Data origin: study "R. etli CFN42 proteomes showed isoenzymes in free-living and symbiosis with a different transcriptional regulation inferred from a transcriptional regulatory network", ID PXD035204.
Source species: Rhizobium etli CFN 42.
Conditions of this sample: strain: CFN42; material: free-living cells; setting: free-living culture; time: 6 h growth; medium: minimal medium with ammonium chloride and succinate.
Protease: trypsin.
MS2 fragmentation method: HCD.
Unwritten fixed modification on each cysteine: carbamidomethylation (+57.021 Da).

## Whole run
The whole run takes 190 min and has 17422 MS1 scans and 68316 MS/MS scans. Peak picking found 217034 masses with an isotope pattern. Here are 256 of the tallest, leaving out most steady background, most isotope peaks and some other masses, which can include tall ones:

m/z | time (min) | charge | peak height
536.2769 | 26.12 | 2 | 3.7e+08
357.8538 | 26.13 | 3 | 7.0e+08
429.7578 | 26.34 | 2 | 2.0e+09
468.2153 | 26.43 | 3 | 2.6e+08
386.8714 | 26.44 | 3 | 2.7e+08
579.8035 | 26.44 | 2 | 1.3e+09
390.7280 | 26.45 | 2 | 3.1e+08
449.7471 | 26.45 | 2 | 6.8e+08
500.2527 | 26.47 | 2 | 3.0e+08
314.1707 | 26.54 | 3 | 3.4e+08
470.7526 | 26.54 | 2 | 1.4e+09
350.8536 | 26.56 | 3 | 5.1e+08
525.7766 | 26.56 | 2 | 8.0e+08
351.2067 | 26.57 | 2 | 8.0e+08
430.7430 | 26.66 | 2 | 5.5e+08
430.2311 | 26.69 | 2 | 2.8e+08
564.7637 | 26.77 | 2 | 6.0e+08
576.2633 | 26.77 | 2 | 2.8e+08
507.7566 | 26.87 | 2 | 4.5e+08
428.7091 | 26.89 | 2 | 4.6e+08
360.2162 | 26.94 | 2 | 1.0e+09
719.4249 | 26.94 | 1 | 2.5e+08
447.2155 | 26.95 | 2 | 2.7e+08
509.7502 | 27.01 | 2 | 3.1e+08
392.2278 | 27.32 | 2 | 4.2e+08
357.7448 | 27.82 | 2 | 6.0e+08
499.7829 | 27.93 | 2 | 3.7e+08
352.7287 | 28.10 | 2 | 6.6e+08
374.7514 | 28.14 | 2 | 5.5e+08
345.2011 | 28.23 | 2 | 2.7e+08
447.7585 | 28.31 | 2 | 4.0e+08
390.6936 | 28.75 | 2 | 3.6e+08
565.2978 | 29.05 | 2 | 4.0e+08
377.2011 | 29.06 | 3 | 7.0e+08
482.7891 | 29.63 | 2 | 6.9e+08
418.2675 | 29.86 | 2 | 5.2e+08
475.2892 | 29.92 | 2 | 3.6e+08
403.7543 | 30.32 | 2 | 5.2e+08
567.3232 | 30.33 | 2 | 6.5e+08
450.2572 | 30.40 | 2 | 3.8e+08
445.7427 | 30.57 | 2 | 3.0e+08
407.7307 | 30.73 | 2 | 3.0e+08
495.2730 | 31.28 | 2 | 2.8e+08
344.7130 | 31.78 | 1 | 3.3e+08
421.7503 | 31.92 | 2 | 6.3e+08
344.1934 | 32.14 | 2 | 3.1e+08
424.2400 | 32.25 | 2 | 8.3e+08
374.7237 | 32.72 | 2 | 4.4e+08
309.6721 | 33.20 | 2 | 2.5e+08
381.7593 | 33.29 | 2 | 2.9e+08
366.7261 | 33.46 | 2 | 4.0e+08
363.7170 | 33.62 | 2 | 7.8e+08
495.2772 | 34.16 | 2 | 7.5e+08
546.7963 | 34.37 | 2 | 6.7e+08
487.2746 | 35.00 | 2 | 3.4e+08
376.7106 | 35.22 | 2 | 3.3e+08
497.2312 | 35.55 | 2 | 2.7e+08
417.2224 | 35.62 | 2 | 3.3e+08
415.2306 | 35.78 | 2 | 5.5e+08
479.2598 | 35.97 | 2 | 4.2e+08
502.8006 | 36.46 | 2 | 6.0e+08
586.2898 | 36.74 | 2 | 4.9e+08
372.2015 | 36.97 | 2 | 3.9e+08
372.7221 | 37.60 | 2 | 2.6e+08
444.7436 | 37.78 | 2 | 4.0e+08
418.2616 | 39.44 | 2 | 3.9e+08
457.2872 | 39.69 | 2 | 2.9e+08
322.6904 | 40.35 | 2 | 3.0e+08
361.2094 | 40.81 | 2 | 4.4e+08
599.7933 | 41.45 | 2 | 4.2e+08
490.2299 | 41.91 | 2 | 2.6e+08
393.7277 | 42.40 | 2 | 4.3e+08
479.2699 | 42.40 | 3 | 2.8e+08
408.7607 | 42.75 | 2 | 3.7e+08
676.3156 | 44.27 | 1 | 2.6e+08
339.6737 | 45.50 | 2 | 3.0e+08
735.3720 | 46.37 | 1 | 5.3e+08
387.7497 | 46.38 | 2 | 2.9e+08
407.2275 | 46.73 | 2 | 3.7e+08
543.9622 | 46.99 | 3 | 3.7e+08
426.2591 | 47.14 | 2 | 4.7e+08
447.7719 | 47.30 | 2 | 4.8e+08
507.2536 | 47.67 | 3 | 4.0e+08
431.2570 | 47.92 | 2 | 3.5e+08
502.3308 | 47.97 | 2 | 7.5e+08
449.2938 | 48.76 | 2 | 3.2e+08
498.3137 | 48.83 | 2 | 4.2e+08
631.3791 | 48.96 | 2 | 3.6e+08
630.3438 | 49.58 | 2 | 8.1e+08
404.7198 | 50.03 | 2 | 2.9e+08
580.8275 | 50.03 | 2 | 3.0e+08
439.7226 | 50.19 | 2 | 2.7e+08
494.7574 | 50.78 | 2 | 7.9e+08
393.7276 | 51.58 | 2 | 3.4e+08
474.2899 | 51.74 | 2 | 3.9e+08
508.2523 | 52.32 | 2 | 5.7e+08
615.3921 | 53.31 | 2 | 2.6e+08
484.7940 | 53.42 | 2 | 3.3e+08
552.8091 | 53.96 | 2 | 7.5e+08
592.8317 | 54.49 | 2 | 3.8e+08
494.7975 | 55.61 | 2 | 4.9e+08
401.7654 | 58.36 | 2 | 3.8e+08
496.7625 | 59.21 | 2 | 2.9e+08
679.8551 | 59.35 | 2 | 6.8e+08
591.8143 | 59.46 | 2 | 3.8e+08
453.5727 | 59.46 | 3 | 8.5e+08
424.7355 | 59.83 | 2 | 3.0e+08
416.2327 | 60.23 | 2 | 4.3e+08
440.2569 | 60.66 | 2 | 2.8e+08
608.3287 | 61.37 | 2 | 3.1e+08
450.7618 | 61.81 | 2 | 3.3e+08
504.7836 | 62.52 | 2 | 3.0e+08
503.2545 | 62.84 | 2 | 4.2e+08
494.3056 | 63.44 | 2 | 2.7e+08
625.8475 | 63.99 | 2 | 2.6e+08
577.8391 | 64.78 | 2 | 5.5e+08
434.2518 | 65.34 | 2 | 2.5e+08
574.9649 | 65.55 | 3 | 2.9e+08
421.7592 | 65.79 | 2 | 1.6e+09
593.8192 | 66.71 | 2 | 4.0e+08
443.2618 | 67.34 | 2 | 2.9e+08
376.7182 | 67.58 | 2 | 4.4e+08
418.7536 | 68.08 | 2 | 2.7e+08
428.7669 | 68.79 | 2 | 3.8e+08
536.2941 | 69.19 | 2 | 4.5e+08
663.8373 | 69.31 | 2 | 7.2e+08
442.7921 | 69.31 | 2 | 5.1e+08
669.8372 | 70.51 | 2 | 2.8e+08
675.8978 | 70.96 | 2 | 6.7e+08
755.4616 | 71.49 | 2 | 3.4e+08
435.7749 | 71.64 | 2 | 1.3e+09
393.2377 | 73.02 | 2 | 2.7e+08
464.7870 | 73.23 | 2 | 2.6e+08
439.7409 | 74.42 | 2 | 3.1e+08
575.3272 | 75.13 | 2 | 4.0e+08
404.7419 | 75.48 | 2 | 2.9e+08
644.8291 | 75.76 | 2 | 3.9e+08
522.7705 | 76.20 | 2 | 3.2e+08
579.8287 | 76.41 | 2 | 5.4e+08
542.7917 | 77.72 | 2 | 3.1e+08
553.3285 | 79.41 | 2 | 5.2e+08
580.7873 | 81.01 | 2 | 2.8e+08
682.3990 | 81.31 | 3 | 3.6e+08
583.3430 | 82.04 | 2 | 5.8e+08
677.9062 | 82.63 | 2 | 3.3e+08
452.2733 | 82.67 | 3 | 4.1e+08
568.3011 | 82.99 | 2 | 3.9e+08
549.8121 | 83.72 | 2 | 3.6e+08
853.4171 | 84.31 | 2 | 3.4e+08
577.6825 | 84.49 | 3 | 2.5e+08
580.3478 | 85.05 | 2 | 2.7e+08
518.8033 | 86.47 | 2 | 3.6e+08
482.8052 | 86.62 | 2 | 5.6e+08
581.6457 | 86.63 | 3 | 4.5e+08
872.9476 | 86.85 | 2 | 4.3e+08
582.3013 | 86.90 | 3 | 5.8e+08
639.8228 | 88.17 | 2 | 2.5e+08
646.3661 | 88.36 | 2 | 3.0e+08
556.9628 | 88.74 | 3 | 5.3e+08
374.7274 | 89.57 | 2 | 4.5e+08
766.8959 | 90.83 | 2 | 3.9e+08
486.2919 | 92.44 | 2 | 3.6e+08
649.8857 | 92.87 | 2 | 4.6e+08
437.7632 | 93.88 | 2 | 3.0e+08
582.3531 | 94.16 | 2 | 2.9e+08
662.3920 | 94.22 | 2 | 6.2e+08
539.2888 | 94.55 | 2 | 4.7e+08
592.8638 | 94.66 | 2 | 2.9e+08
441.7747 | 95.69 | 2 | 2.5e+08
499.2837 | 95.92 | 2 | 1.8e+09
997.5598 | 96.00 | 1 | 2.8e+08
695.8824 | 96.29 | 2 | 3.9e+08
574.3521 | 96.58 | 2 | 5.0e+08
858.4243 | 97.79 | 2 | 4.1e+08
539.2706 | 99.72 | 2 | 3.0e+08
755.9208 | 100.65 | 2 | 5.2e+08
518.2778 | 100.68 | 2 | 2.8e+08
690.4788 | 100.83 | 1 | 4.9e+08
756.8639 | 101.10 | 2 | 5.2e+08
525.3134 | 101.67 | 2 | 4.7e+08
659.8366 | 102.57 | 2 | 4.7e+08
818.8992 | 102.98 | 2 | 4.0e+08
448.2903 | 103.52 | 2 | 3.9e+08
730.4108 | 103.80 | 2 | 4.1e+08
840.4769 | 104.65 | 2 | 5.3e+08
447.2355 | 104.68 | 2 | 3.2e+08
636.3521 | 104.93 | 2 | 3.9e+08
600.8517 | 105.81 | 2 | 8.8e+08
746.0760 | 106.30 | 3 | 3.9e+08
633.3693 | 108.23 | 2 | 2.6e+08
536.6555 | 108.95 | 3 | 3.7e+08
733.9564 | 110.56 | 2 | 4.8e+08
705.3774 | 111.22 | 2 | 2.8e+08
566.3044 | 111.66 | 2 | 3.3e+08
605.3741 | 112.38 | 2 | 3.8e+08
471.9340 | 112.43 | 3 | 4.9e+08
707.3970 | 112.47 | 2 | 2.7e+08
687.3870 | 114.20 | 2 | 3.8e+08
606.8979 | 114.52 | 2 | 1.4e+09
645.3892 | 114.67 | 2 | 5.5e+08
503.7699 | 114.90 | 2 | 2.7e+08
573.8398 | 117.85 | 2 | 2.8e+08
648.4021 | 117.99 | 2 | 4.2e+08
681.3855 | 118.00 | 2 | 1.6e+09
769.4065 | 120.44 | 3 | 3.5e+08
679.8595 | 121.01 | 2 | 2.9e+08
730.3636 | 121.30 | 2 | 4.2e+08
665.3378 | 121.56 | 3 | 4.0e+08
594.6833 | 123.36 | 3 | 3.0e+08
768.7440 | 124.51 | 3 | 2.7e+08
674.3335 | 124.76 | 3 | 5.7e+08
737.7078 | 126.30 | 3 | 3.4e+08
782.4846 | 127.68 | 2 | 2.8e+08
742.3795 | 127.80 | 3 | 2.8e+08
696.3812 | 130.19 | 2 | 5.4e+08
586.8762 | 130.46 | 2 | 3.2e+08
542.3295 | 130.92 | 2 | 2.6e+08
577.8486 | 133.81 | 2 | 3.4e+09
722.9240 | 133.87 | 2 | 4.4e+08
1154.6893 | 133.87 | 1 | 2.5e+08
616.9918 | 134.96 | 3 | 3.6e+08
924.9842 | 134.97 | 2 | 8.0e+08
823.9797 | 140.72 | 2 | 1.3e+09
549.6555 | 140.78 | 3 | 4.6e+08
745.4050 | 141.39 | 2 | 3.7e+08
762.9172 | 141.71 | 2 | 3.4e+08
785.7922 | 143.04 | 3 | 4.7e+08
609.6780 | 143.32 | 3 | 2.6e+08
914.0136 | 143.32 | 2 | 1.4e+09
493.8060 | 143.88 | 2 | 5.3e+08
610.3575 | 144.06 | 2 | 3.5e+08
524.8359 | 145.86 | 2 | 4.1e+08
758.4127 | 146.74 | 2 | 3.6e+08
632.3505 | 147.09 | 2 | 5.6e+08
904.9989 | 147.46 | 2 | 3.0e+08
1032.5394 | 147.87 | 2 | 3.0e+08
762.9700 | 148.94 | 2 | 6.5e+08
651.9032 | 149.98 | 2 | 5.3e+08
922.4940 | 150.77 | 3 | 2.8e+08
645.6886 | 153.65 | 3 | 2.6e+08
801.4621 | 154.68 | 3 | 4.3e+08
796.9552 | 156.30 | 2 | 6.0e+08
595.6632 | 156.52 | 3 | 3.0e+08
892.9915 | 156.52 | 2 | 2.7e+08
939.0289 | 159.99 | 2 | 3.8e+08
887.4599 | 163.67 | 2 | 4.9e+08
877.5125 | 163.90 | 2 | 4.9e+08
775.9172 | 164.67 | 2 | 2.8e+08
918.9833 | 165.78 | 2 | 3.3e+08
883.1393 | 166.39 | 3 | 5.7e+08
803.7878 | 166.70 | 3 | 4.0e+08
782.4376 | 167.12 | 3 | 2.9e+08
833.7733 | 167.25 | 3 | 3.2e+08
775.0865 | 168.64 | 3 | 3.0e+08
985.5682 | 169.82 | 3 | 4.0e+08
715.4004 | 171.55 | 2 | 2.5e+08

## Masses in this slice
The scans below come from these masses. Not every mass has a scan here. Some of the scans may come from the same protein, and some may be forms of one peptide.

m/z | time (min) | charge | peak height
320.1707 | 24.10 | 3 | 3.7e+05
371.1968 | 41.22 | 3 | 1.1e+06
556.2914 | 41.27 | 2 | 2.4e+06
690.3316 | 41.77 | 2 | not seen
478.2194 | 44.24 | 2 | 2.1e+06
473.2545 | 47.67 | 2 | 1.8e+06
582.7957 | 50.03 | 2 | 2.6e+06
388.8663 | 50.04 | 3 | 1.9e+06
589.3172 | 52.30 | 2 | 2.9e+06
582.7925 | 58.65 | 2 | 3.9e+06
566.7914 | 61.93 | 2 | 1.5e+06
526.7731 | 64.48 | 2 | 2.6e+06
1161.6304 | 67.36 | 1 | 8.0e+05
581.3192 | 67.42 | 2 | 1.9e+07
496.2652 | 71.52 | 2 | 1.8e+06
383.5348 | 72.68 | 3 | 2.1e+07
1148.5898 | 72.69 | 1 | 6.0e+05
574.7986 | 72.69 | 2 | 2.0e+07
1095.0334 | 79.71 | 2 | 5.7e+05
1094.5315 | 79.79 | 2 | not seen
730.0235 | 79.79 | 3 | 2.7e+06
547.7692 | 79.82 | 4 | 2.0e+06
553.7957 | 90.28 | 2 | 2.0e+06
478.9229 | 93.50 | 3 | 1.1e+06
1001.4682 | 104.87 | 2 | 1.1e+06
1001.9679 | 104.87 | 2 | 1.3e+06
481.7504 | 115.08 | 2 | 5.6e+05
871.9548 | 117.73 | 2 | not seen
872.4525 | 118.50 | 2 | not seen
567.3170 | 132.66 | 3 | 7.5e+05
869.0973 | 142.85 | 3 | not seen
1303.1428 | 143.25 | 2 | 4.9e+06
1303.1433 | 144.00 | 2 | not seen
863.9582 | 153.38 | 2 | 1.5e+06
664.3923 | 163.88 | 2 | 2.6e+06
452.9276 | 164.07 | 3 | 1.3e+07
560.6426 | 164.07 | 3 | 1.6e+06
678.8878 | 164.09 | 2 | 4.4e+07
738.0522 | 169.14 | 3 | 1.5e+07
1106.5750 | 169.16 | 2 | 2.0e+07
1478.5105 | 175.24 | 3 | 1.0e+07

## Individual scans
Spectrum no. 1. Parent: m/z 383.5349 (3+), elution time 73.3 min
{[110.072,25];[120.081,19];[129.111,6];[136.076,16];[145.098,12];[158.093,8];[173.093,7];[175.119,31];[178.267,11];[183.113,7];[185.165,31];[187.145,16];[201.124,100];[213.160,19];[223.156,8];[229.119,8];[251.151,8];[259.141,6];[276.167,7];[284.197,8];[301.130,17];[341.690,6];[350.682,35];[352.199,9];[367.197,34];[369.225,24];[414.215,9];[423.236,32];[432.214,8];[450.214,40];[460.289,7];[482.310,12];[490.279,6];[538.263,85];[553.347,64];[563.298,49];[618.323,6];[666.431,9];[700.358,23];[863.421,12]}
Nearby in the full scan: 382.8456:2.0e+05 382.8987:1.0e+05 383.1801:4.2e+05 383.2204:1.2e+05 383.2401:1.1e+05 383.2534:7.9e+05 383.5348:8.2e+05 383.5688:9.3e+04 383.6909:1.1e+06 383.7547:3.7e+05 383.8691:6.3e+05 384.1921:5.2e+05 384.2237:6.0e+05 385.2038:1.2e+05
Interpreted peaks:
175.12	y1
450.21	y4
563.30	y5
700.36	y6
350.68	y6++
863.42	y7
432.21	y7++
173.09	b2
158.09	y1-NH3
145.10	a2
414.22	int. LYH
110.07	imm(H)
136.08	imm(Y)
Suggested sequence: ATLYHLSMGR
Confidence: 99%
Probably co-isolated: VLALPPR, charge 2, m/z 383.25; its peaks: b2 213.16, b3 284.20, y3 369.23, y4 482.31, y5 553.35, y6 666.43

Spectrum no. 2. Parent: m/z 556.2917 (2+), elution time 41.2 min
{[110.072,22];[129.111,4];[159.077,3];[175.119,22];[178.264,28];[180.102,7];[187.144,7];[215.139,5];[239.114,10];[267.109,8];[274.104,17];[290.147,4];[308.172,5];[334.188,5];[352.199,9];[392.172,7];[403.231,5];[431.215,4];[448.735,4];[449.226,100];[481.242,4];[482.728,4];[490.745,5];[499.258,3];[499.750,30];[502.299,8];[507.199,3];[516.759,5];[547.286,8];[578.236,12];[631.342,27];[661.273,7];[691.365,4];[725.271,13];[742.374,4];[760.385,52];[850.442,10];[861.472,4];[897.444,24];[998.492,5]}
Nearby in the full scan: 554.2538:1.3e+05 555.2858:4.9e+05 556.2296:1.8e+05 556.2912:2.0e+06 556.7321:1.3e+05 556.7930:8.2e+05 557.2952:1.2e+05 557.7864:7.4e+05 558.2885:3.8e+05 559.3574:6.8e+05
Interpreted peaks:
175.12	y1
290.15	y2
403.23	y3
502.30	y4
631.34	y5
760.39	y6
897.44	y7
449.23	y7++
998.49	y8
499.75	y8++
215.14	b2
352.20	b3
481.24	b4
742.37	y6-H2O
490.75	y8-H2O++
334.19	b3-H2O
187.14	a2
547.29	prec-H2O++
239.11	int. TH
267.11	int. HQ[+0.9840]
110.07	imm(H)
Suggested sequence: LTHQ[+0.9840]EVLDR
Confidence: 99%

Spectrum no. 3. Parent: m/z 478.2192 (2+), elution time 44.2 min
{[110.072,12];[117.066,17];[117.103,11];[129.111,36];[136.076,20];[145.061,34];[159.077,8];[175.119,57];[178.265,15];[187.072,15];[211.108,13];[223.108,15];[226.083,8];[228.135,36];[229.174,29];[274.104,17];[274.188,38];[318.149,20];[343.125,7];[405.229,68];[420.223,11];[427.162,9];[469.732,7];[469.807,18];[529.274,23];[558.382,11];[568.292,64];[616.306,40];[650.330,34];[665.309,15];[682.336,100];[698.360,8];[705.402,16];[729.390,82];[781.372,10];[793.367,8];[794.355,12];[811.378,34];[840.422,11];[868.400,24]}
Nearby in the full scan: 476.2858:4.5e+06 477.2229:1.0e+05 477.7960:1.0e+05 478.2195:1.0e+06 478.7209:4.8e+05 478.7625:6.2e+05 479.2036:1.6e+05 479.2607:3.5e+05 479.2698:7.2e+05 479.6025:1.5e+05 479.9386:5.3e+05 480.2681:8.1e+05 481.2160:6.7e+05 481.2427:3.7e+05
Interpreted peaks:
175.12	y1
274.19	y2
405.23	y3
568.29	y4
682.34	y5
811.38	y6
868.40	y7
145.06	b2
274.10	b3
665.31	y5-NH3
793.37	y6-H2O
794.36	y6-NH3
117.07	a2
159.08	int. GE-CO
187.07	int. GE
136.08	imm(Y)
Suggested sequence: SGENYMVR
Confidence: 99%

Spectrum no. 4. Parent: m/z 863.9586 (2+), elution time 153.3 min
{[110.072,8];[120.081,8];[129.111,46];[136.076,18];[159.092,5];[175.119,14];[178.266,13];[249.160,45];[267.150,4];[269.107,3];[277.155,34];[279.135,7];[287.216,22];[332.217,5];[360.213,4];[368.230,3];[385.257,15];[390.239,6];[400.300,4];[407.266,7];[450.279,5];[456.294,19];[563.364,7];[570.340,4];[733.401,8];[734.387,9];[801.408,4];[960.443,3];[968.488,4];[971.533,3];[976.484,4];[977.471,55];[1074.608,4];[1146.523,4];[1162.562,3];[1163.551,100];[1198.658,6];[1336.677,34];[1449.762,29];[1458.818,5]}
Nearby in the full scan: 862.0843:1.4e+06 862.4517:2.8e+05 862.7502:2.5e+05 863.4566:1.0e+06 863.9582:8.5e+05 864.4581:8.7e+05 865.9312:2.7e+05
Interpreted peaks:
175.12	y1
1074.61	y11
1458.82	y15
269.11	b2
110.07	imm(H)
120.08	imm(F)
Suggested sequence: HMGVEVGVVVGGGNIFR
Confidence: 60%
Close rivals: other [40%]

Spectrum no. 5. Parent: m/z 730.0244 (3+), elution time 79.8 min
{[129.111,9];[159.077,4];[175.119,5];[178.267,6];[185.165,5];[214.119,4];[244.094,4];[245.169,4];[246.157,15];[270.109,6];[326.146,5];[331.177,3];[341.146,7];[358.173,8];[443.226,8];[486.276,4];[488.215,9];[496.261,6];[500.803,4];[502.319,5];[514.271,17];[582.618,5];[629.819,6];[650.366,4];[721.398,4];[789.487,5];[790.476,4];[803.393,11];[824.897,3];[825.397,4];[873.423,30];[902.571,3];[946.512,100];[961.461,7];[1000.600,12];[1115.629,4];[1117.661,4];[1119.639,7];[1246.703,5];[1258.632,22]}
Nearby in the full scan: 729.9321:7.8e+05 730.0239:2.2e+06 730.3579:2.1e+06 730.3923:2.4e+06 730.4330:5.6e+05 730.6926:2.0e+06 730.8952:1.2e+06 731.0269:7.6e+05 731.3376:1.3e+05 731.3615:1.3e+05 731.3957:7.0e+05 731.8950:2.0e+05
Interpreted peaks:
175.12	y1
246.16	y2
803.39	y7
961.46	y9
1258.63	y12
629.82	y12++
824.90	y16++
873.42	y17++
159.08	b2
443.23	b5
488.22	int. PGGFE
825.40	y16++ 13C
Suggested sequence: SAVNAPGGFEPSLSAPHAHDAR
Confidence: 90%

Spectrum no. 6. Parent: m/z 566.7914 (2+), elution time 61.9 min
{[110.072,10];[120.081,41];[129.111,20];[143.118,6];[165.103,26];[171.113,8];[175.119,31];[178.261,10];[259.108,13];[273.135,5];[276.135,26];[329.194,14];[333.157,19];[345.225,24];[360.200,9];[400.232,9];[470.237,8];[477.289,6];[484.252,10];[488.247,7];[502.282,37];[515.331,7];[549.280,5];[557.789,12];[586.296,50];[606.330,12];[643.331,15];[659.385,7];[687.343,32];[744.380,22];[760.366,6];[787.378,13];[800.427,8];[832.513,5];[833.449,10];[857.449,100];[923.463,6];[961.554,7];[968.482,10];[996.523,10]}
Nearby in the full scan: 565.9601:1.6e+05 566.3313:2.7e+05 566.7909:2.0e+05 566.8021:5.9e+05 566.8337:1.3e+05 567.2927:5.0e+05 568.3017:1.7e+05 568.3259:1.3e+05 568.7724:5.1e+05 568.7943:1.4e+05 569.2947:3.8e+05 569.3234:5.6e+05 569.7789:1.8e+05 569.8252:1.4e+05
Interpreted peaks:
175.12	y1
360.20	y3
586.30	y5
687.34	y6
800.43	y7
857.45	y8
276.14	b2
333.16	b3
968.48	y9-NH3
484.25	y9-H2O++
259.11	b2-NH3
557.79	prec-H2O++
143.12	int. GL-CO
171.11	int. GL
120.08	imm(F)
Suggested sequence: FQGLTPEGQR
Confidence: 99%

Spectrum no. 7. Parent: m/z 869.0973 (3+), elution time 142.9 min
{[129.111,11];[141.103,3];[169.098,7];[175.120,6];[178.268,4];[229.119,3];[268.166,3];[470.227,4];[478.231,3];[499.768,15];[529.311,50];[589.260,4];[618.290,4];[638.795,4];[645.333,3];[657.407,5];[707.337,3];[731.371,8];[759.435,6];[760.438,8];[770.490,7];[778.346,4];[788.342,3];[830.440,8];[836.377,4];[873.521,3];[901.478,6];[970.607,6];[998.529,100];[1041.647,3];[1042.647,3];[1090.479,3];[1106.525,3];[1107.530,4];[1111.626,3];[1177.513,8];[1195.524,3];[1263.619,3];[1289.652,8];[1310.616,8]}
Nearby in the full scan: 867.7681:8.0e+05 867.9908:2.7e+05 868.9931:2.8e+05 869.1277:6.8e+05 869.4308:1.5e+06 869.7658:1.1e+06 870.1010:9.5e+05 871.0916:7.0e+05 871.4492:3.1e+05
Interpreted peaks:
175.12	y1
529.31	y5
731.37	y7
830.44	y8
901.48	y9
998.53	y10
499.77	y10++
478.23	b5
707.34	b8
836.38	b9
1195.52	b14
618.29	b7-H2O
1090.48	b13-H2O
1177.51	b14-H2O
141.10	int. PA-CO
169.10	int. PA
229.12	int. VE
268.17	int. PAV
470.23	int. PAVSD
Suggested sequence: TASFASAAEGGSASVEAIPAVSDPGLSR
Confidence: 90%

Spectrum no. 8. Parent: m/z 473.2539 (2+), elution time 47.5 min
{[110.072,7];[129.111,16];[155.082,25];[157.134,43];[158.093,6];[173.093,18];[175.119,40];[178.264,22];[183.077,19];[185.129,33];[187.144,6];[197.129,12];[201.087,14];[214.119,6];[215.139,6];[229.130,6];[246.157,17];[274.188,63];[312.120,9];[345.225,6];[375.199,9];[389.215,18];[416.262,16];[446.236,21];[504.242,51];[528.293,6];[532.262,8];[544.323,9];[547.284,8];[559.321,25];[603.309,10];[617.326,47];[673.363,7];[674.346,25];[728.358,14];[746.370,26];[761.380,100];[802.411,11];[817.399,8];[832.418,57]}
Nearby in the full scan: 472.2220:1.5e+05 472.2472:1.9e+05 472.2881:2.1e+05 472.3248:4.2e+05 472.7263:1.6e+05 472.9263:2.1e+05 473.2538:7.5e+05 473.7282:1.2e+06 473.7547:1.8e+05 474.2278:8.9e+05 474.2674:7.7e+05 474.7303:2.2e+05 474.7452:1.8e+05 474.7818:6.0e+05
Interpreted peaks:
175.12	y1
246.16	y2
375.20	y3
446.24	y4
559.32	y5
674.35	y6
761.38	y7
832.42	y8
185.13	b2
158.09	y1-NH3
229.13	y2-NH3
157.13	a2
Suggested sequence: IASDIAEAR
Confidence: 99%
Probably co-isolated: EAELDDVR, charge 2, m/z 473.73; its peaks: b2 201.09, y2 274.19, y3 389.22, y4 504.24, y5 617.33, y6 746.37

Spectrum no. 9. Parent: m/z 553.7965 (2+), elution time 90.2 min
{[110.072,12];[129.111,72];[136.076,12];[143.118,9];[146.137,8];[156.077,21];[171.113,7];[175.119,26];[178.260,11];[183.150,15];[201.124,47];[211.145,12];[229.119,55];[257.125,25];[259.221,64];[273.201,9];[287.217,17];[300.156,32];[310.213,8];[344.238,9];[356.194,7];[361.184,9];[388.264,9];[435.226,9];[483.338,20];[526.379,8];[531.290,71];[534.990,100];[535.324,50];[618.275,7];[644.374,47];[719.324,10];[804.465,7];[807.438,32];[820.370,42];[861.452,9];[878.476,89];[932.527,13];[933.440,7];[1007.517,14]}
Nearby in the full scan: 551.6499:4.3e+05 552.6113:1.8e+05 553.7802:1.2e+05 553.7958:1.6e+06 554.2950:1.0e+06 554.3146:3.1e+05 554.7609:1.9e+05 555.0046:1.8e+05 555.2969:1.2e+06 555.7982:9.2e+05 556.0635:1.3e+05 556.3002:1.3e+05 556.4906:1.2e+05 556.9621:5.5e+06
Interpreted peaks:
175.12	y1
361.18	y3
531.29	y5
644.37	y6
807.44	y7
878.48	y8
1007.52	y9
229.12	b2
300.16	b3
861.45	y8-NH3
201.12	a2
143.12	int. IG-CO
171.11	int. IG
136.08	imm(Y)
Suggested sequence: VEAYIGIADR
Confidence: 99%

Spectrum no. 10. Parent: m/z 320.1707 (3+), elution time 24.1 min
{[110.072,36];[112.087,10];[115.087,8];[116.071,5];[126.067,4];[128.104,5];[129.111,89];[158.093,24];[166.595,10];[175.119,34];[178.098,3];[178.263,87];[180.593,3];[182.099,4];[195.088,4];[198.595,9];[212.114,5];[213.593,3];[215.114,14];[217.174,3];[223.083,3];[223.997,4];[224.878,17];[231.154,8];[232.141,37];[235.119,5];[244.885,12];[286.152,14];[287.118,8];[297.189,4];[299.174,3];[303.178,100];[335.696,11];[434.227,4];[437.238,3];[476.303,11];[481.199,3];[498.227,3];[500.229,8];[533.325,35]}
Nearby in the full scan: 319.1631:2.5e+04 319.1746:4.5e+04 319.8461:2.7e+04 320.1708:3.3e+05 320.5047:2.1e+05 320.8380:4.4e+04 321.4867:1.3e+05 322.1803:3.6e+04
Interpreted peaks: no ion series assigned
Suggested sequence: no peptide assigned

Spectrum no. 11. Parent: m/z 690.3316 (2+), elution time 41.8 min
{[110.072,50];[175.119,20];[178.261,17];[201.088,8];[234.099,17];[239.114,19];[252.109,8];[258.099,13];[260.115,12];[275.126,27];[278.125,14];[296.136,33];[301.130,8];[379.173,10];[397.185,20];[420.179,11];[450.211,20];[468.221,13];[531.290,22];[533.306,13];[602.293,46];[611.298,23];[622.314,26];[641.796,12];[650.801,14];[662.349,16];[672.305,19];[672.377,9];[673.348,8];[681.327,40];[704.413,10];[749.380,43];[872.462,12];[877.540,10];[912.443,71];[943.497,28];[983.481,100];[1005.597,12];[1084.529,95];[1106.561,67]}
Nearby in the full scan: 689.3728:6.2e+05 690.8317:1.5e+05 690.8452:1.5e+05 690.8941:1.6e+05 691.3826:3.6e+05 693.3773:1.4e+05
Interpreted peaks:
175.12	y1
533.31	y5
662.35	y6
749.38	y7
912.44	y8
983.48	y9
1084.53	y10
611.30	y11++
296.14	b3
397.19	b4
468.22	b5
602.29	y11-H2O++
278.13	b3-H2O
379.17	b4-H2O
450.21	b5-H2O
681.33	prec-H2O++
201.09	int. EA
239.11	int. TH
110.07	imm(H)
Suggested sequence: GTHTAYSEASSLR
Confidence: 99%

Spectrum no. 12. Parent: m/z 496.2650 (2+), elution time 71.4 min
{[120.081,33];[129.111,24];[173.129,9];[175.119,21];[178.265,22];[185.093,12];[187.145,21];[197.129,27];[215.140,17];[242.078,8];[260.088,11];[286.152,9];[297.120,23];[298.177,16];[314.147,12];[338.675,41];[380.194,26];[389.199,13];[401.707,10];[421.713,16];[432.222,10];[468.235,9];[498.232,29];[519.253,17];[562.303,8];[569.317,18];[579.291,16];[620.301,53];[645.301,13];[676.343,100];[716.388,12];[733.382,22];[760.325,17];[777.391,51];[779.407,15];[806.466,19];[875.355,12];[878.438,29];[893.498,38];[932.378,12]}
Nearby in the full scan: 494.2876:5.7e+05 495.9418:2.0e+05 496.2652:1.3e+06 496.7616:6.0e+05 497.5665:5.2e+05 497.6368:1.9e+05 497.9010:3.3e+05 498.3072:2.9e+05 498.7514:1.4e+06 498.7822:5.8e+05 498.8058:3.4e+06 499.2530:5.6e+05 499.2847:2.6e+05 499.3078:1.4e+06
Interpreted peaks:
175.12	y1
432.22	y3
579.29	y4
676.34	y5
338.68	y5++
777.39	y6
389.20	y6++
878.44	y7
215.14	b2
286.15	y2-H2O
380.19	y6-H2O++
197.13	b2-H2O
298.18	b3-H2O
187.15	a2
120.08	imm(F)
Suggested sequence: ITTPFQER
Confidence: 99%

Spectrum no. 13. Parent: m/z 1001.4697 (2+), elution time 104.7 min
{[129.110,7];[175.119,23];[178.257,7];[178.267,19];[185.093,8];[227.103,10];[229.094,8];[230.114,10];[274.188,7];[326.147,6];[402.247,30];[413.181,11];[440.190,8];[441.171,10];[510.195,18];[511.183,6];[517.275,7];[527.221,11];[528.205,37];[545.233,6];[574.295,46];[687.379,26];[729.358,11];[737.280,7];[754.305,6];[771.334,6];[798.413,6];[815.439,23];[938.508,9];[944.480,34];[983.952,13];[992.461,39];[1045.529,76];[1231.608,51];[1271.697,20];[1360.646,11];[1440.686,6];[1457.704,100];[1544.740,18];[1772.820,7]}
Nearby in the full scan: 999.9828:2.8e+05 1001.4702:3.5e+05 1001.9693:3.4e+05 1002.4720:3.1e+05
Interpreted peaks:
175.12	y1
274.19	y2
402.25	y3
517.28	y4
574.30	y5
687.38	y6
815.44	y7
944.48	y8
1045.53	y9
1231.61	y10
1360.65	y11
1457.70	y12
729.36	y12++
1544.74	y13
1772.82	y16
230.11	b2
545.23	b6
771.33	b8
798.41	y7-NH3
1440.69	y12-NH3
326.15	b4-H2O
440.19	b5-H2O
441.17	b5-NH3
527.22	b6-H2O
528.21	b6-NH3
754.31	b8-NH3
992.46	prec-H2O++
185.09	int. SP
227.10	int. PE
229.09	int. GGN
413.18	int. PEW
Suggested sequence: QTGGNSPEWTEQLGDQVR
Confidence: 99%

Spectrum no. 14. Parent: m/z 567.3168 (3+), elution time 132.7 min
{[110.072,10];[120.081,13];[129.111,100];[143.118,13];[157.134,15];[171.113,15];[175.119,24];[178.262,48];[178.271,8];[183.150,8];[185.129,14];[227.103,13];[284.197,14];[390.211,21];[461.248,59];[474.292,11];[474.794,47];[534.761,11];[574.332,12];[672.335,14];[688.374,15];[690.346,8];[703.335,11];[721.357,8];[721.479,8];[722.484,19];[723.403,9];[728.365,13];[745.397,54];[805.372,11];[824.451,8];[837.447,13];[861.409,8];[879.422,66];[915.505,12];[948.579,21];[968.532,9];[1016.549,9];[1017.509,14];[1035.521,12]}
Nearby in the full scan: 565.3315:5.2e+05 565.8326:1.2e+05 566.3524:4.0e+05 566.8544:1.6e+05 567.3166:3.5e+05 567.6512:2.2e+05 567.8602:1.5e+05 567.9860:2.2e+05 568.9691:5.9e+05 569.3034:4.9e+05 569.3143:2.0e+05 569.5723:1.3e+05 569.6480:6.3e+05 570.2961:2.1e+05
Interpreted peaks:
175.12	y1
390.21	y3
461.25	y4
574.33	y5
688.37	y6
745.40	y7
915.51	y9
1016.55	y10
171.11	b2
284.20	b3
728.37	y7-NH3
824.45	b9-H2O
143.12	a2
Suggested sequence: VALLSAETGIGNIASQR
Confidence: 99%

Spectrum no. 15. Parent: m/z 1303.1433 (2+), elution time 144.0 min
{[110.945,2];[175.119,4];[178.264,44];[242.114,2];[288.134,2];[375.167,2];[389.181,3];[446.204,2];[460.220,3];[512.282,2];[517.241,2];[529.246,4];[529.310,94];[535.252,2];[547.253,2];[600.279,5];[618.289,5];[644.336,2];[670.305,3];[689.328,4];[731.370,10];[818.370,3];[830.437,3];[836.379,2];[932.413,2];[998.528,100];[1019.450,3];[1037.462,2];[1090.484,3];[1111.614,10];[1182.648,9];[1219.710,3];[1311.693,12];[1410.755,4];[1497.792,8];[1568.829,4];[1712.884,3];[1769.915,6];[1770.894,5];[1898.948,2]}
Same neutral mass as scan 7, in a different charge state. Shared peaks include scan 7's b9, y1, y5, y7, y8 and y10.
Interpreted peaks:
175.12	y1
529.31	y5
644.34	y6
731.37	y7
830.44	y8
998.53	y10
1111.61	y11
1182.65	y12
1311.69	y13
1410.76	y14
1497.79	y15
1568.83	y16
1712.88	y18
1769.92	y19
1898.95	y20
836.38	b9
1037.46	b12
512.28	y5-NH3
242.11	b3-H2O
389.18	b4-H2O
460.22	b5-H2O
547.25	b6-H2O
618.29	b7-H2O
689.33	b8-H2O
818.37	b9-H2O
932.41	b11-H2O
1019.45	b12-H2O
1090.48	b13-H2O
Suggested sequence: TASFASAAEGGSASVEAIPAVSDPGLSR
Confidence: 99%

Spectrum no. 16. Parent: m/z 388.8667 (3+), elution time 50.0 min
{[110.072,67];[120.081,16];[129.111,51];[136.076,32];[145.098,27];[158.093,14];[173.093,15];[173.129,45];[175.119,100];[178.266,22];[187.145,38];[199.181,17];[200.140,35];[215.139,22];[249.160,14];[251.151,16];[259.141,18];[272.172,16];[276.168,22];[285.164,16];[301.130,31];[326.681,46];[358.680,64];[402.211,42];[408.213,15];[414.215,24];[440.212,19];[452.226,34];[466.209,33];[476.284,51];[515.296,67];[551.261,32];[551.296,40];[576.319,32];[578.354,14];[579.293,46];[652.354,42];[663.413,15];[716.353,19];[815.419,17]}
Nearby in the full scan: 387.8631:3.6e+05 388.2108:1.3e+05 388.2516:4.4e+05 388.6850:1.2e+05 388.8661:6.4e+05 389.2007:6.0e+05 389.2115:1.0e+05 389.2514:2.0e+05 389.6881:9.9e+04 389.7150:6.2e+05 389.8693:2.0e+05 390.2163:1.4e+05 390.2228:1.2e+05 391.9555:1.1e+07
Relative to scan 1, this peptide measures about 16.00 Da heavier. Shared peaks include that scan's b2 and y1. Moved by the same mass, divided by the ion's charge: scan 1's y4 to 466.21, y5 to 579.29, y6 to 716.35, y6++ to 358.68, y7++ to 440.21.
Interpreted peaks:
175.12	y1
466.21	y4
579.29	y5
716.35	y6
358.68	y6++
440.21	y7++
173.09	b2
158.09	y1-NH3
402.21	y4-CH4SO
515.30	y5-CH4SO
652.35	y6-CH4SO
326.68	y6-CH4SO++
815.42	y7-CH4SO
408.21	y7-CH4SO++
145.10	a2
414.22	int. LYH
110.07	imm(H)
136.08	imm(Y)
Suggested sequence: ATLYHLSM[+15.9949]GR
Confidence: 99%

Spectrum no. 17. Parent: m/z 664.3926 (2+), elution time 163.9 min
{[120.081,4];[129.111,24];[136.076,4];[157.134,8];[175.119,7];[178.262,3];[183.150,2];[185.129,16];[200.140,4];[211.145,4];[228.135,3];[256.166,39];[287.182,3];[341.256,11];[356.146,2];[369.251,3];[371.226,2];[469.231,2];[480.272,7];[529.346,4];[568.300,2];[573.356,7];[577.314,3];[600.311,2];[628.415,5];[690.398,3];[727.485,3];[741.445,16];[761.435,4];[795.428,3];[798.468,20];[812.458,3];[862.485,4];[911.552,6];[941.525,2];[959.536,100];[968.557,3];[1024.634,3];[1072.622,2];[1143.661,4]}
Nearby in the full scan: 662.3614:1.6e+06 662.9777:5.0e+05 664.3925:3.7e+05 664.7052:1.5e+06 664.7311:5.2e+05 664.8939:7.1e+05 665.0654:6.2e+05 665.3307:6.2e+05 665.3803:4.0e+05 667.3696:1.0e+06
Interpreted peaks:
175.12	y1
577.31	y5
690.40	y6
761.44	y7
862.49	y8
959.54	y9
480.27	y9++
1072.62	y10
1143.66	y11
185.13	b2
256.17	b3
369.25	b4
941.53	y9-H2O
157.13	a2
341.26	a4
183.15	int. IP-CO
211.15	int. IP
Suggested sequence: LAAIPTALAMLSR
Confidence: 99%

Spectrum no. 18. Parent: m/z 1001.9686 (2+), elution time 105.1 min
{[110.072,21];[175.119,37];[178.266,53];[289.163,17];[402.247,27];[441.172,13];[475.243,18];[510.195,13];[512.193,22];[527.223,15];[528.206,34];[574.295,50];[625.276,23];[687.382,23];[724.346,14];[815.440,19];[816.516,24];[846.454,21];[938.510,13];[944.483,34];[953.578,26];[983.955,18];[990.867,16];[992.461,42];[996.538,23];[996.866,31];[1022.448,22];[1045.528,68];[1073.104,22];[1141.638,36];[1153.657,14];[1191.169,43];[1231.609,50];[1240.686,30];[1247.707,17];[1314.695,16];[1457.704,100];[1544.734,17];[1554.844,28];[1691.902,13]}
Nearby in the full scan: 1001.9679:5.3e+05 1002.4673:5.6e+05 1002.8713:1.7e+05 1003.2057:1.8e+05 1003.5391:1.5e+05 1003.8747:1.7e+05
Interpreted peaks:
175.12	y1
402.25	y3
574.30	y5
687.38	y6
815.44	y7
944.48	y8
1045.53	y9
1231.61	y10
1457.70	y12
1544.73	y13
441.17	b5-NH3
527.22	b6-H2O
528.21	b6-NH3
992.46	prec-H2O++
Suggested sequence: QTGGNSPEWTEQLGDQVR at M+1
Confidence: 99%

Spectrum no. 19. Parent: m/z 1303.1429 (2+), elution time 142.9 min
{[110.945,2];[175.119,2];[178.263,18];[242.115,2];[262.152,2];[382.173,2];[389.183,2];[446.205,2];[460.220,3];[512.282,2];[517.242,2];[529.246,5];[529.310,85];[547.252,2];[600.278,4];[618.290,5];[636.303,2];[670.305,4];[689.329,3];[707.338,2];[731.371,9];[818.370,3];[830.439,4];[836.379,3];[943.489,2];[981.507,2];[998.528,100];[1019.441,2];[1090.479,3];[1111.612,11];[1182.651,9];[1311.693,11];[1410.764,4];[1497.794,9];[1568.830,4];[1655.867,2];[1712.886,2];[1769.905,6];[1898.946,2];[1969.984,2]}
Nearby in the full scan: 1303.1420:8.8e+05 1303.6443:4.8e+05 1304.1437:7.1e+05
Same precursor as scan 15. The peaks in common include that scan's y12, y13, y14, y15, y16, y18, y19 and y20.
Interpreted peaks:
175.12	y1
262.15	y2
529.31	y5
731.37	y7
830.44	y8
998.53	y10
1111.61	y11
1182.65	y12
1311.69	y13
1410.76	y14
1497.79	y15
1568.83	y16
1655.87	y17
1712.89	y18
1769.91	y19
1898.95	y20
1969.98	y21
636.30	b7
707.34	b8
836.38	b9
512.28	y5-NH3
981.51	y10-NH3
242.12	b3-H2O
389.18	b4-H2O
460.22	b5-H2O
547.25	b6-H2O
618.29	b7-H2O
689.33	b8-H2O
818.37	b9-H2O
1019.44	b12-H2O
1090.48	b13-H2O
Suggested sequence: TASFASAAEGGSASVEAIPAVSDPGLSR
Confidence: 99%

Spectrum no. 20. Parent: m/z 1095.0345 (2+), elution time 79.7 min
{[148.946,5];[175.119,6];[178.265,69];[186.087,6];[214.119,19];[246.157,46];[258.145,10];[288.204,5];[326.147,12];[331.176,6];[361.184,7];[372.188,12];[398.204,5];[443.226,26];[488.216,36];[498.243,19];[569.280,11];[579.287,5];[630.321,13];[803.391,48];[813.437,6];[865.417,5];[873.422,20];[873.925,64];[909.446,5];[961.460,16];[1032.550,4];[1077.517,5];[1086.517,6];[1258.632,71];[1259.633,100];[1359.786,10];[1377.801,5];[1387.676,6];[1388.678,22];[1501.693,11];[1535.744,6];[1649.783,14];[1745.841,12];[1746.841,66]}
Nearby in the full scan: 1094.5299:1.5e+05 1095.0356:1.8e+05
Interpreted peaks:
175.12	y1
246.16	y2
361.18	y3
498.24	y4
569.28	y5
803.39	y7
961.46	y9
1258.63	y12
1387.68	y13
1745.84	y17
873.42	y17++
258.15	b3
372.19	b4
443.23	b5
579.29	b7-H2O
488.22	int. PGGFE
873.93	y17++ 13C
1259.63	y12 13C
1388.68	y13 13C
1746.84	y17 13C
Suggested sequence: SAVNAPGGFEPSLSAPHAHDAR at M+1
Confidence: 99%

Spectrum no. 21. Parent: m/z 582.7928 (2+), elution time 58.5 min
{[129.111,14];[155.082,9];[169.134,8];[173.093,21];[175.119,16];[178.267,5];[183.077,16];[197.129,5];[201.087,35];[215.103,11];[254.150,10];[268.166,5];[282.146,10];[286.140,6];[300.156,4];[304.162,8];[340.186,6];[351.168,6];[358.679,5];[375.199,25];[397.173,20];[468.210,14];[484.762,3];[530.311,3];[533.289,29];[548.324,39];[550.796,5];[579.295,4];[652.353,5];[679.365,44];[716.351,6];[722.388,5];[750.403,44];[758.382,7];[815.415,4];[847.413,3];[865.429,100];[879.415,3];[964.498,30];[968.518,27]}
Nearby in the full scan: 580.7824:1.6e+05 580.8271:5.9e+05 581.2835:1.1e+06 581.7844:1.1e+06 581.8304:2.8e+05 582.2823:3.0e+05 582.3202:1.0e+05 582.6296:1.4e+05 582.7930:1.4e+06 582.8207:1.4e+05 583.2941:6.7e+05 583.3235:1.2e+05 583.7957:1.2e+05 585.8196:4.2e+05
The same neutral mass as scan 16, at another charge, but 8 min later. The peaks in common include that scan's b2, y1, y5, y6 and y6++.
Interpreted peaks:
175.12	y1
579.30	y5
716.35	y6
358.68	y6++
879.42	y7
173.09	b2
652.35	y6-CH4SO
815.42	y7-CH4SO
155.08	b2-H2O
268.17	b3-H2O
550.80	prec-CH4SO++
Suggested sequence: ATLYHLSM[+15.9949]GR
Confidence: 90%

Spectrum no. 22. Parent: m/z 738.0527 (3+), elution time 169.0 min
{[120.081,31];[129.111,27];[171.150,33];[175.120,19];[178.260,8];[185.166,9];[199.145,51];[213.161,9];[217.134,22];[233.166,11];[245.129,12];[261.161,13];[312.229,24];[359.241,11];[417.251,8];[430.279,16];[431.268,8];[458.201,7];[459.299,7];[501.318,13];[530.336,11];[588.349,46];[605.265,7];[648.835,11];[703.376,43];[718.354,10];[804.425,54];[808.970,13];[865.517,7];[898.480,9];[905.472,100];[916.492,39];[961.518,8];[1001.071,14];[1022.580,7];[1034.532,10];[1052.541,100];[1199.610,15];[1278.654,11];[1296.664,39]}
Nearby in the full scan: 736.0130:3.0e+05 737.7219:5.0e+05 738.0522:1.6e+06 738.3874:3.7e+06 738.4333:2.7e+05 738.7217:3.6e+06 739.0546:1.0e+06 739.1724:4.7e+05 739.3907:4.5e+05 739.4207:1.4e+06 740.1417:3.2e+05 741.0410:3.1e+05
Interpreted peaks:
175.12	y1
359.24	y3
430.28	y4
501.32	y5
588.35	y6
703.38	y7
804.43	y8
905.47	y9
1052.54	y10
1199.61	y11
1296.66	y12
648.84	y12++
199.15	b2
312.23	b3
459.30	b4
530.34	b5
916.49	b10
1034.53	y10-H2O
1278.65	y12-H2O
898.48	b10-H2O
171.15	a2
185.17	int. VI-CO
213.16	int. VI
217.13	int. PF-CO
233.17	int. IF-CO
245.13	int. PF
261.16	int. IF
431.27	int. VIFA
120.08	imm(F)
Suggested sequence: VVIFAGGTGNPFFTTDSAAALR
Confidence: 99%

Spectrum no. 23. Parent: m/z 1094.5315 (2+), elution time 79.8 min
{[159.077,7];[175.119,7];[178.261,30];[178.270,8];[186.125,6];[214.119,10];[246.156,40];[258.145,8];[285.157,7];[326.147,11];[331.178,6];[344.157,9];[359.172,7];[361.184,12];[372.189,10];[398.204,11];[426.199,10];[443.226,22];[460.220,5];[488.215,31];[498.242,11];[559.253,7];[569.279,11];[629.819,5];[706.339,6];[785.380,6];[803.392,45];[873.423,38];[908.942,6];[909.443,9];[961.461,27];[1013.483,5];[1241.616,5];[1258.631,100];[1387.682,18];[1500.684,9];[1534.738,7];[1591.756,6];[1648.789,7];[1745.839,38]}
Same neutral mass as scan 5, in a different charge state and at about the same time. The peaks in common include that scan's b5, y1, y2, y7, y9, y12, y12++ and y17++.
Interpreted peaks:
175.12	y1
246.16	y2
361.18	y3
498.24	y4
569.28	y5
706.34	y6
803.39	y7
961.46	y9
1258.63	y12
629.82	y12++
1387.68	y13
1534.74	y14
1591.76	y15
1648.79	y16
1745.84	y17
873.42	y17++
908.94	y18++
159.08	b2
258.15	b3
372.19	b4
443.23	b5
344.16	y3-NH3
785.38	y7-H2O
426.20	b5-NH3
186.13	int. VN-CO
214.12	int. VN
285.16	int. AVN
359.17	int. PGGF
488.22	int. PGGFE
909.44	y18++ 13C
Suggested sequence: SAVNAPGGFEPSLSAPHAHDAR
Confidence: 99%

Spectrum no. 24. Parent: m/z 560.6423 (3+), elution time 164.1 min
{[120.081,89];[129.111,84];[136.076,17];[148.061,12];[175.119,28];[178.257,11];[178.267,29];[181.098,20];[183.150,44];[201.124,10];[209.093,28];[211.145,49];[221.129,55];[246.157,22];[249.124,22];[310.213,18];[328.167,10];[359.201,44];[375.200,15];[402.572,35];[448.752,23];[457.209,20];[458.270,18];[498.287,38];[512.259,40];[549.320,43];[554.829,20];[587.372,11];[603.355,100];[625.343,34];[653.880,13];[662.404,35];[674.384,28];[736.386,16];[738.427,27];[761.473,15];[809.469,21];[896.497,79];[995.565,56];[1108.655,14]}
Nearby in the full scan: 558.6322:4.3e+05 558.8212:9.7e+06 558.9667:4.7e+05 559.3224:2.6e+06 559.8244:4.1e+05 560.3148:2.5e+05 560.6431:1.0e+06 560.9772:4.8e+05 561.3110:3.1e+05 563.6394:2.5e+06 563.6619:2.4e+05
Interpreted peaks:
175.12	y1
246.16	y2
375.20	y3
512.26	y4
625.34	y5
738.43	y6
809.47	y7
896.50	y8
448.75	y8++
995.57	y9
498.29	y9++
1108.66	y10
554.83	y10++
603.36	y11++
653.88	y12++
209.09	b2-H2O
457.21	b4-H2O
183.15	int. PL-CO
211.15	int. PL
221.13	int. FT-CO
249.12	int. FT
310.21	int. PLV
120.08	imm(F)
Suggested sequence: EPFTPLVSALLHEAR
Confidence: 99%

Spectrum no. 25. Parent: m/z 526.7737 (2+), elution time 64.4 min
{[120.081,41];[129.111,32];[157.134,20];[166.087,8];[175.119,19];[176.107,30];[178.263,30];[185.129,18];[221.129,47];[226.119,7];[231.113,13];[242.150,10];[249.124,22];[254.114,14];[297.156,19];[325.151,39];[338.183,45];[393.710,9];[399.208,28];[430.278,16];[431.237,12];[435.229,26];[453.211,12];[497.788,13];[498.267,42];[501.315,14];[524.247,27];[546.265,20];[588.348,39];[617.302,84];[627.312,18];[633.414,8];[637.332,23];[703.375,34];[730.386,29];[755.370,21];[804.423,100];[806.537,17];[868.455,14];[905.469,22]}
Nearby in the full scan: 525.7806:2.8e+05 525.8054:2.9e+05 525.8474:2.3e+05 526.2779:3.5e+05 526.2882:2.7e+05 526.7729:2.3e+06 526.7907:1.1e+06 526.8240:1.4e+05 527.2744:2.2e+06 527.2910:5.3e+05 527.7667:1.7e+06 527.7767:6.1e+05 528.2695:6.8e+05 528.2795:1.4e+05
Compared with scan 22, the neutral mass is about 1159.60 Da lighter. The peaks in common include that scan's y1, y4, y5, y6, y7, y8 and y9.
Interpreted peaks:
175.12	y1
430.28	y4
501.32	y5
588.35	y6
703.38	y7
804.42	y8
905.47	y9
249.12	b2
393.71	y8-H2O++
231.11	b2-H2O
221.13	a2
120.08	imm(F)
Suggested sequence: FTTDSAAALR
Confidence: 99%

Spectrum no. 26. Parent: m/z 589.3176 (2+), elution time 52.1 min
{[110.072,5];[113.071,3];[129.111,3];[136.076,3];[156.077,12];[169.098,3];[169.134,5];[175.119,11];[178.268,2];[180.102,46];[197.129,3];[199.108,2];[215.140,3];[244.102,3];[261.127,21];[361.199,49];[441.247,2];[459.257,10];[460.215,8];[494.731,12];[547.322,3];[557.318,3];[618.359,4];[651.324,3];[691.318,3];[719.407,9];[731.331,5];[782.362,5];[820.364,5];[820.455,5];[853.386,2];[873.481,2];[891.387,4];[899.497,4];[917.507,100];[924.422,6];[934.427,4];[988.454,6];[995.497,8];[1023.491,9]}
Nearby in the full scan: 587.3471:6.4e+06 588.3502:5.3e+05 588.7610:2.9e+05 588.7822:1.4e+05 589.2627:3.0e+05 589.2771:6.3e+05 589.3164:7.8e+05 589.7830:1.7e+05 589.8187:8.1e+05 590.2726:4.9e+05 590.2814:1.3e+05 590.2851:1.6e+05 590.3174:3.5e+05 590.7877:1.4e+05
Interpreted peaks:
175.12	y1
547.32	y5
618.36	y6
719.41	y7
820.46	y8
917.51	y9
459.26	y9++
261.13	b2
899.50	y9-H2O
197.13	b2-CH4SO
557.32	prec-CH4SO++
199.11	int. PT
Suggested sequence: LM[+15.9949]PTTAATTVR
Confidence: 99%

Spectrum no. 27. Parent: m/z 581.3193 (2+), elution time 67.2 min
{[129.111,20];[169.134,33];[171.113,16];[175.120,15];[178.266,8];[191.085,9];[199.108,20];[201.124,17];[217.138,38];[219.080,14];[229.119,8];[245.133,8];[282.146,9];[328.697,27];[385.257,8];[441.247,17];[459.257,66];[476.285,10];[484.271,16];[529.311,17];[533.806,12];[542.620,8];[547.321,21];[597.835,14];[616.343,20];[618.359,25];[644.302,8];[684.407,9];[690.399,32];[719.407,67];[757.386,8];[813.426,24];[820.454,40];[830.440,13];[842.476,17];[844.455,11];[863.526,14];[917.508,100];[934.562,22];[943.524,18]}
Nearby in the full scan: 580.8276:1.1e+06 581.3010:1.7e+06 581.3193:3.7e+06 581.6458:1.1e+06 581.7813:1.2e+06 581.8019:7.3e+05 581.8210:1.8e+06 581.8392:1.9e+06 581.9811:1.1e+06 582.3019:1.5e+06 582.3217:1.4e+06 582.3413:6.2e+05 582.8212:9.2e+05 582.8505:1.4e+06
Against scan 26, the neutral mass is about 16.00 Da lighter. Shared peaks include that scan's y1, y5, y6, y7, y8, y9 and y9++. Shifted by that mass: scan 26's b2 to 245.13.
Interpreted peaks:
175.12	y1
476.29	y4
547.32	y5
618.36	y6
719.41	y7
820.45	y8
917.51	y9
459.26	y9++
245.13	b2
529.31	y5-H2O
217.14	a2
171.11	int. PT-CO
199.11	int. PT
201.12	int. TV
Suggested sequence: LMPTTAATTVR
Confidence: 99%

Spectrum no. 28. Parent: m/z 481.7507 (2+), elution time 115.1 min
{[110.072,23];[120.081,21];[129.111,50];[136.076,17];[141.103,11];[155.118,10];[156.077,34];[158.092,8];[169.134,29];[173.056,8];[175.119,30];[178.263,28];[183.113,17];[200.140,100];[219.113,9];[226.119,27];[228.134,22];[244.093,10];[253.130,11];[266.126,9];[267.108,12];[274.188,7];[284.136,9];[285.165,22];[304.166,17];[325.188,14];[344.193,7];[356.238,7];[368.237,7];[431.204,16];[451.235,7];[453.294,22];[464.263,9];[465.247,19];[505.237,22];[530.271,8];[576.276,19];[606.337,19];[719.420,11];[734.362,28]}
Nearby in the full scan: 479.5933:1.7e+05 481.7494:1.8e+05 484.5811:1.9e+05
Interpreted peaks: no ion series assigned
Suggested sequence: unidentified

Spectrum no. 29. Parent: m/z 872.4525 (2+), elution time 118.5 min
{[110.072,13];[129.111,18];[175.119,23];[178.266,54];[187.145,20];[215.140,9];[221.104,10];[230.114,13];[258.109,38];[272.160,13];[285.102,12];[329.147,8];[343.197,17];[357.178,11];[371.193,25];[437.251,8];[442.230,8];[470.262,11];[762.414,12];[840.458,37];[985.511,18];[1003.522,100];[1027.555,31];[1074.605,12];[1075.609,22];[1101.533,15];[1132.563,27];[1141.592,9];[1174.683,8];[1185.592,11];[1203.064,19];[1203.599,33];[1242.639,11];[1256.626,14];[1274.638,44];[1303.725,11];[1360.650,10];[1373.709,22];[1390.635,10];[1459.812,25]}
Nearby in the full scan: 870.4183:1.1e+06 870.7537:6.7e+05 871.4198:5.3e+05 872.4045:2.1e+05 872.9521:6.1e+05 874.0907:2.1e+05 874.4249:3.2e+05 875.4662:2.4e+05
Interpreted peaks:
175.12	y1
1074.61	y11
285.10	b2
221.10	b2-CH4SO
110.07	imm(H)
1075.61	y11 13C
Suggested sequence: HM[+15.9949]GVEVGVVVGGGNIFR at M+1
Confidence: 30%
Close rivals: DGVGIIGSAAETNALAER [15%]; other [55%]
Different peptides fit this precursor.

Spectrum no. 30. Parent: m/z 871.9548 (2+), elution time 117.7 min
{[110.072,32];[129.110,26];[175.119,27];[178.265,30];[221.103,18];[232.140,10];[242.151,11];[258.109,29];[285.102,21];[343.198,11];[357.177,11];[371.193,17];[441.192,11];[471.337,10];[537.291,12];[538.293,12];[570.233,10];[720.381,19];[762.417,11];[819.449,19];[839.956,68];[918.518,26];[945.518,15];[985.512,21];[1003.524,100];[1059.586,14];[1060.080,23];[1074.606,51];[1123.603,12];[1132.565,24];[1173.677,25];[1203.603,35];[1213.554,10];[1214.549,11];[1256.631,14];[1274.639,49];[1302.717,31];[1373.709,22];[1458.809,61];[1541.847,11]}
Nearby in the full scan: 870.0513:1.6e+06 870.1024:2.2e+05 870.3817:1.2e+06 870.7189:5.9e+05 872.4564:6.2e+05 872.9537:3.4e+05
Interpreted peaks:
175.12	y1
720.38	y7
819.45	y8
918.52	y9
1074.61	y11
1173.68	y12
1302.72	y13
1458.81	y15
285.10	b2
441.19	b4
570.23	b5
1541.85	y16-CH4SO
221.10	b2-CH4SO
839.96	prec-CH4SO++
110.07	imm(H)
Suggested sequence: HM[+15.9949]GVEVGVVVGGGNIFR
Confidence: 99%

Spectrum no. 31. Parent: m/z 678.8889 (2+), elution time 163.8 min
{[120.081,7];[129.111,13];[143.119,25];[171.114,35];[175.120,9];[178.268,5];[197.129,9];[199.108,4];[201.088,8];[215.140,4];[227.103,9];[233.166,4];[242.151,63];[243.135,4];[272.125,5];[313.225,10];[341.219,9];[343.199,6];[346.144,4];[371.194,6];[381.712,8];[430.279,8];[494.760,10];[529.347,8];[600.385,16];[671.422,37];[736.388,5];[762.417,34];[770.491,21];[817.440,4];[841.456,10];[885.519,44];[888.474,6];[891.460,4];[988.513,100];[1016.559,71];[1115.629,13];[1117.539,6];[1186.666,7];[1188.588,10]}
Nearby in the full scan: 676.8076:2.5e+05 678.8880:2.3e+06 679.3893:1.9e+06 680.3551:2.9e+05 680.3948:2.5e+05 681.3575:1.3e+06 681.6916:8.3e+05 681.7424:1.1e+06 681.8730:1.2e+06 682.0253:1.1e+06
Interpreted peaks:
175.12	y1
430.28	y4
529.35	y5
600.39	y6
671.42	y7
770.49	y8
885.52	y9
1016.56	y10
1115.63	y11
1186.67	y12
171.11	b2
242.15	b3
341.22	b4
143.12	a2
313.23	a4
346.14	int. VMD
Suggested sequence: GLAVMDVAAVALAR
Confidence: 99%

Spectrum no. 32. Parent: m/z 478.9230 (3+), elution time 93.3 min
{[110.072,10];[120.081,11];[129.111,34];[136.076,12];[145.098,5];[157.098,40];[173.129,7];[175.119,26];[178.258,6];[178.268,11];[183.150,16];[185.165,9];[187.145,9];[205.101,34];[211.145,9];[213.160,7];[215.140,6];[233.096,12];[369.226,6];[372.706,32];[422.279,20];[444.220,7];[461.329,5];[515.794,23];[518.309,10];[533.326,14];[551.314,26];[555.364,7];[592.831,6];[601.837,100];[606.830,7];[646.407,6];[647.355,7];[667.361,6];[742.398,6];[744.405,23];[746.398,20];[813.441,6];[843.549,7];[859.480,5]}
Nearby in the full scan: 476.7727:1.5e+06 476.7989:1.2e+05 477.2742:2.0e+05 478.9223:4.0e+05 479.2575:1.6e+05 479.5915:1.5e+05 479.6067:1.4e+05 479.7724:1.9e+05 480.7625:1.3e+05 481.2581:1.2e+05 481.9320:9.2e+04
Interpreted peaks:
175.12	y1
369.23	y3
515.79	y9++
551.31	y10++
601.84	y11++
667.36	y12++
233.10	b2
742.40	y6-NH3
813.44	y7-NH3
592.83	y11-H2O++
205.10	a2
120.08	imm(F)
Suggested sequence: TMTASLASFRPPR
Confidence: 99%

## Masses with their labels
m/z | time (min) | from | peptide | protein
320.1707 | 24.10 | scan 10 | unknown | -
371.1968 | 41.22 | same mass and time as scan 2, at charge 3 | LTHQ[+0.9840]EVLDR | pyrH
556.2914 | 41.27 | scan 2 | LTHQ[+0.9840]EVLDR | pyrH
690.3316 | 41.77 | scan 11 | GTHTAYSEASSLR | Probable transcriptional regulator protein, LacI family (Q2K413)
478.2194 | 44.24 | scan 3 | SGENYMVR | fliM
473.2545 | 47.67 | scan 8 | IASDIAEAR | pyrH
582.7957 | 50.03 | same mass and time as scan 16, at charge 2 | ATLYHLSM[+15.9949]GR | pyrH
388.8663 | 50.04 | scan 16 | ATLYHLSM[+15.9949]GR | pyrH
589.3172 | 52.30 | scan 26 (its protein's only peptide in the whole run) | LM[+15.9949]PTTAATTVR | Hypothetical conserved protein (Q2K5J9) (rests on one peptide)
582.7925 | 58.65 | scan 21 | ATLYHLSM[+15.9949]GR | pyrH
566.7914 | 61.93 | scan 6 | FQGLTPEGQR | HTH-type transcriptional regulator TtuA (Q2K3I0)
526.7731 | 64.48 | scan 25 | FTTDSAAALR | pyrH
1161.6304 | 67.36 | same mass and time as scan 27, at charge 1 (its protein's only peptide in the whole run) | LMPTTAATTVR | Hypothetical conserved protein (Q2K5J9) (rests on one peptide)
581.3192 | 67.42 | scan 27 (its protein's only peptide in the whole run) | LMPTTAATTVR | Hypothetical conserved protein (Q2K5J9) (rests on one peptide)
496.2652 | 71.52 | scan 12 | ITTPFQER | HTH-type transcriptional regulator TtuA (Q2K3I0)
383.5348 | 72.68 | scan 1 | ATLYHLSMGR | pyrH
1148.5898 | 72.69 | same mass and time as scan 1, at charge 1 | ATLYHLSMGR | pyrH
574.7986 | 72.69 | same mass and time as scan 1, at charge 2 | ATLYHLSMGR | pyrH
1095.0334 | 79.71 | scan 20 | SAVNAPGGFEPSLSAPHAHDAR at M+1 | fliM
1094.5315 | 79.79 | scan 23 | SAVNAPGGFEPSLSAPHAHDAR | fliM
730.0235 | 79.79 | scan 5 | SAVNAPGGFEPSLSAPHAHDAR | fliM
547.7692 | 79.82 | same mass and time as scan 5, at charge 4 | SAVNAPGGFEPSLSAPHAHDAR | fliM
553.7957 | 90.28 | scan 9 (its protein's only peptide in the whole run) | VEAYIGIADR | trpF (rests on one peptide)
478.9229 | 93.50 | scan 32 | TMTASLASFRPPR | Probable transcriptional regulator protein, LacI family (Q2K413)
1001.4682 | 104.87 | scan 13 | QTGGNSPEWTEQLGDQVR | fliM
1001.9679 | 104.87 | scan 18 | QTGGNSPEWTEQLGDQVR at M+1 | fliM
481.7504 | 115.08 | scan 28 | unknown | -
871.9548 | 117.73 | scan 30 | HM[+15.9949]GVEVGVVVGGGNIFR | pyrH
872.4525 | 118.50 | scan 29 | HM[+15.9949]GVEVGVVVGGGNIFR at M+1 (only a guess) | pyrH, if the peptide is right
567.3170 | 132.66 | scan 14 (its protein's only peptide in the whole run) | VALLSAETGIGNIASQR | Acetyltransferase protein (Q2KDH0) (rests on one peptide)
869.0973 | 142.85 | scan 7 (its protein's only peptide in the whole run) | TASFASAAEGGSASVEAIPAVSDPGLSR | etfAf (rests on one peptide)
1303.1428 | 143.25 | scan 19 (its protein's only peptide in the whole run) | TASFASAAEGGSASVEAIPAVSDPGLSR | etfAf (rests on one peptide)
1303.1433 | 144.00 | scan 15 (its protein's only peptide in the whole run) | TASFASAAEGGSASVEAIPAVSDPGLSR | etfAf (rests on one peptide)
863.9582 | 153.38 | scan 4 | HMGVEVGVVVGGGNIFR (uncertain) | pyrH, if the peptide is right
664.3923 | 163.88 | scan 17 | LAAIPTALAMLSR | HTH-type transcriptional regulator TtuA (Q2K3I0)
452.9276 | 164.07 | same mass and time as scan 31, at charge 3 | GLAVMDVAAVALAR | pyrH
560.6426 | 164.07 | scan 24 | EPFTPLVSALLHEAR | HTH-type transcriptional regulator TtuA (Q2K3I0)
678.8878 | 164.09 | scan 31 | GLAVMDVAAVALAR | pyrH
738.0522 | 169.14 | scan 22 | VVIFAGGTGNPFFTTDSAAALR | pyrH
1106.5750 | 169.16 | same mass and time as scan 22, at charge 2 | VVIFAGGTGNPFFTTDSAAALR | pyrH
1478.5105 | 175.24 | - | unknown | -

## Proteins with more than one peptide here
- Scans 1, 2, 8, 16, 21, 22, 25, 30 and 31: 7 peptides of Uridylate kinase (pyrH, Q2K8Y5). These scans cover residues 35-60, 119-150 and 185-207 of its 240 residues. Scans 4 and 29 may belong here too.
- Scans 3, 5, 13, 18, 20 and 23: 3 peptides of Flagellar motor switch protein FliM (fliM, Q2KCG7). These scans cover residues 148-169, 219-236 and 292-299 of its 316 residues.
- Scans 6, 12, 17 and 24: 4 peptides of HTH-type transcriptional regulator TtuA (RHE_CH03860, Q2K3I0). These scans cover residues 53-62, 94-114 and 275-289 of its 297 residues.
- Scans 11 and 32: 2 peptides of Probable transcriptional regulator protein, LacI family (RHE_CH03668, Q2K413). These scans cover residues 7-19 and 130-142 of its 327 residues.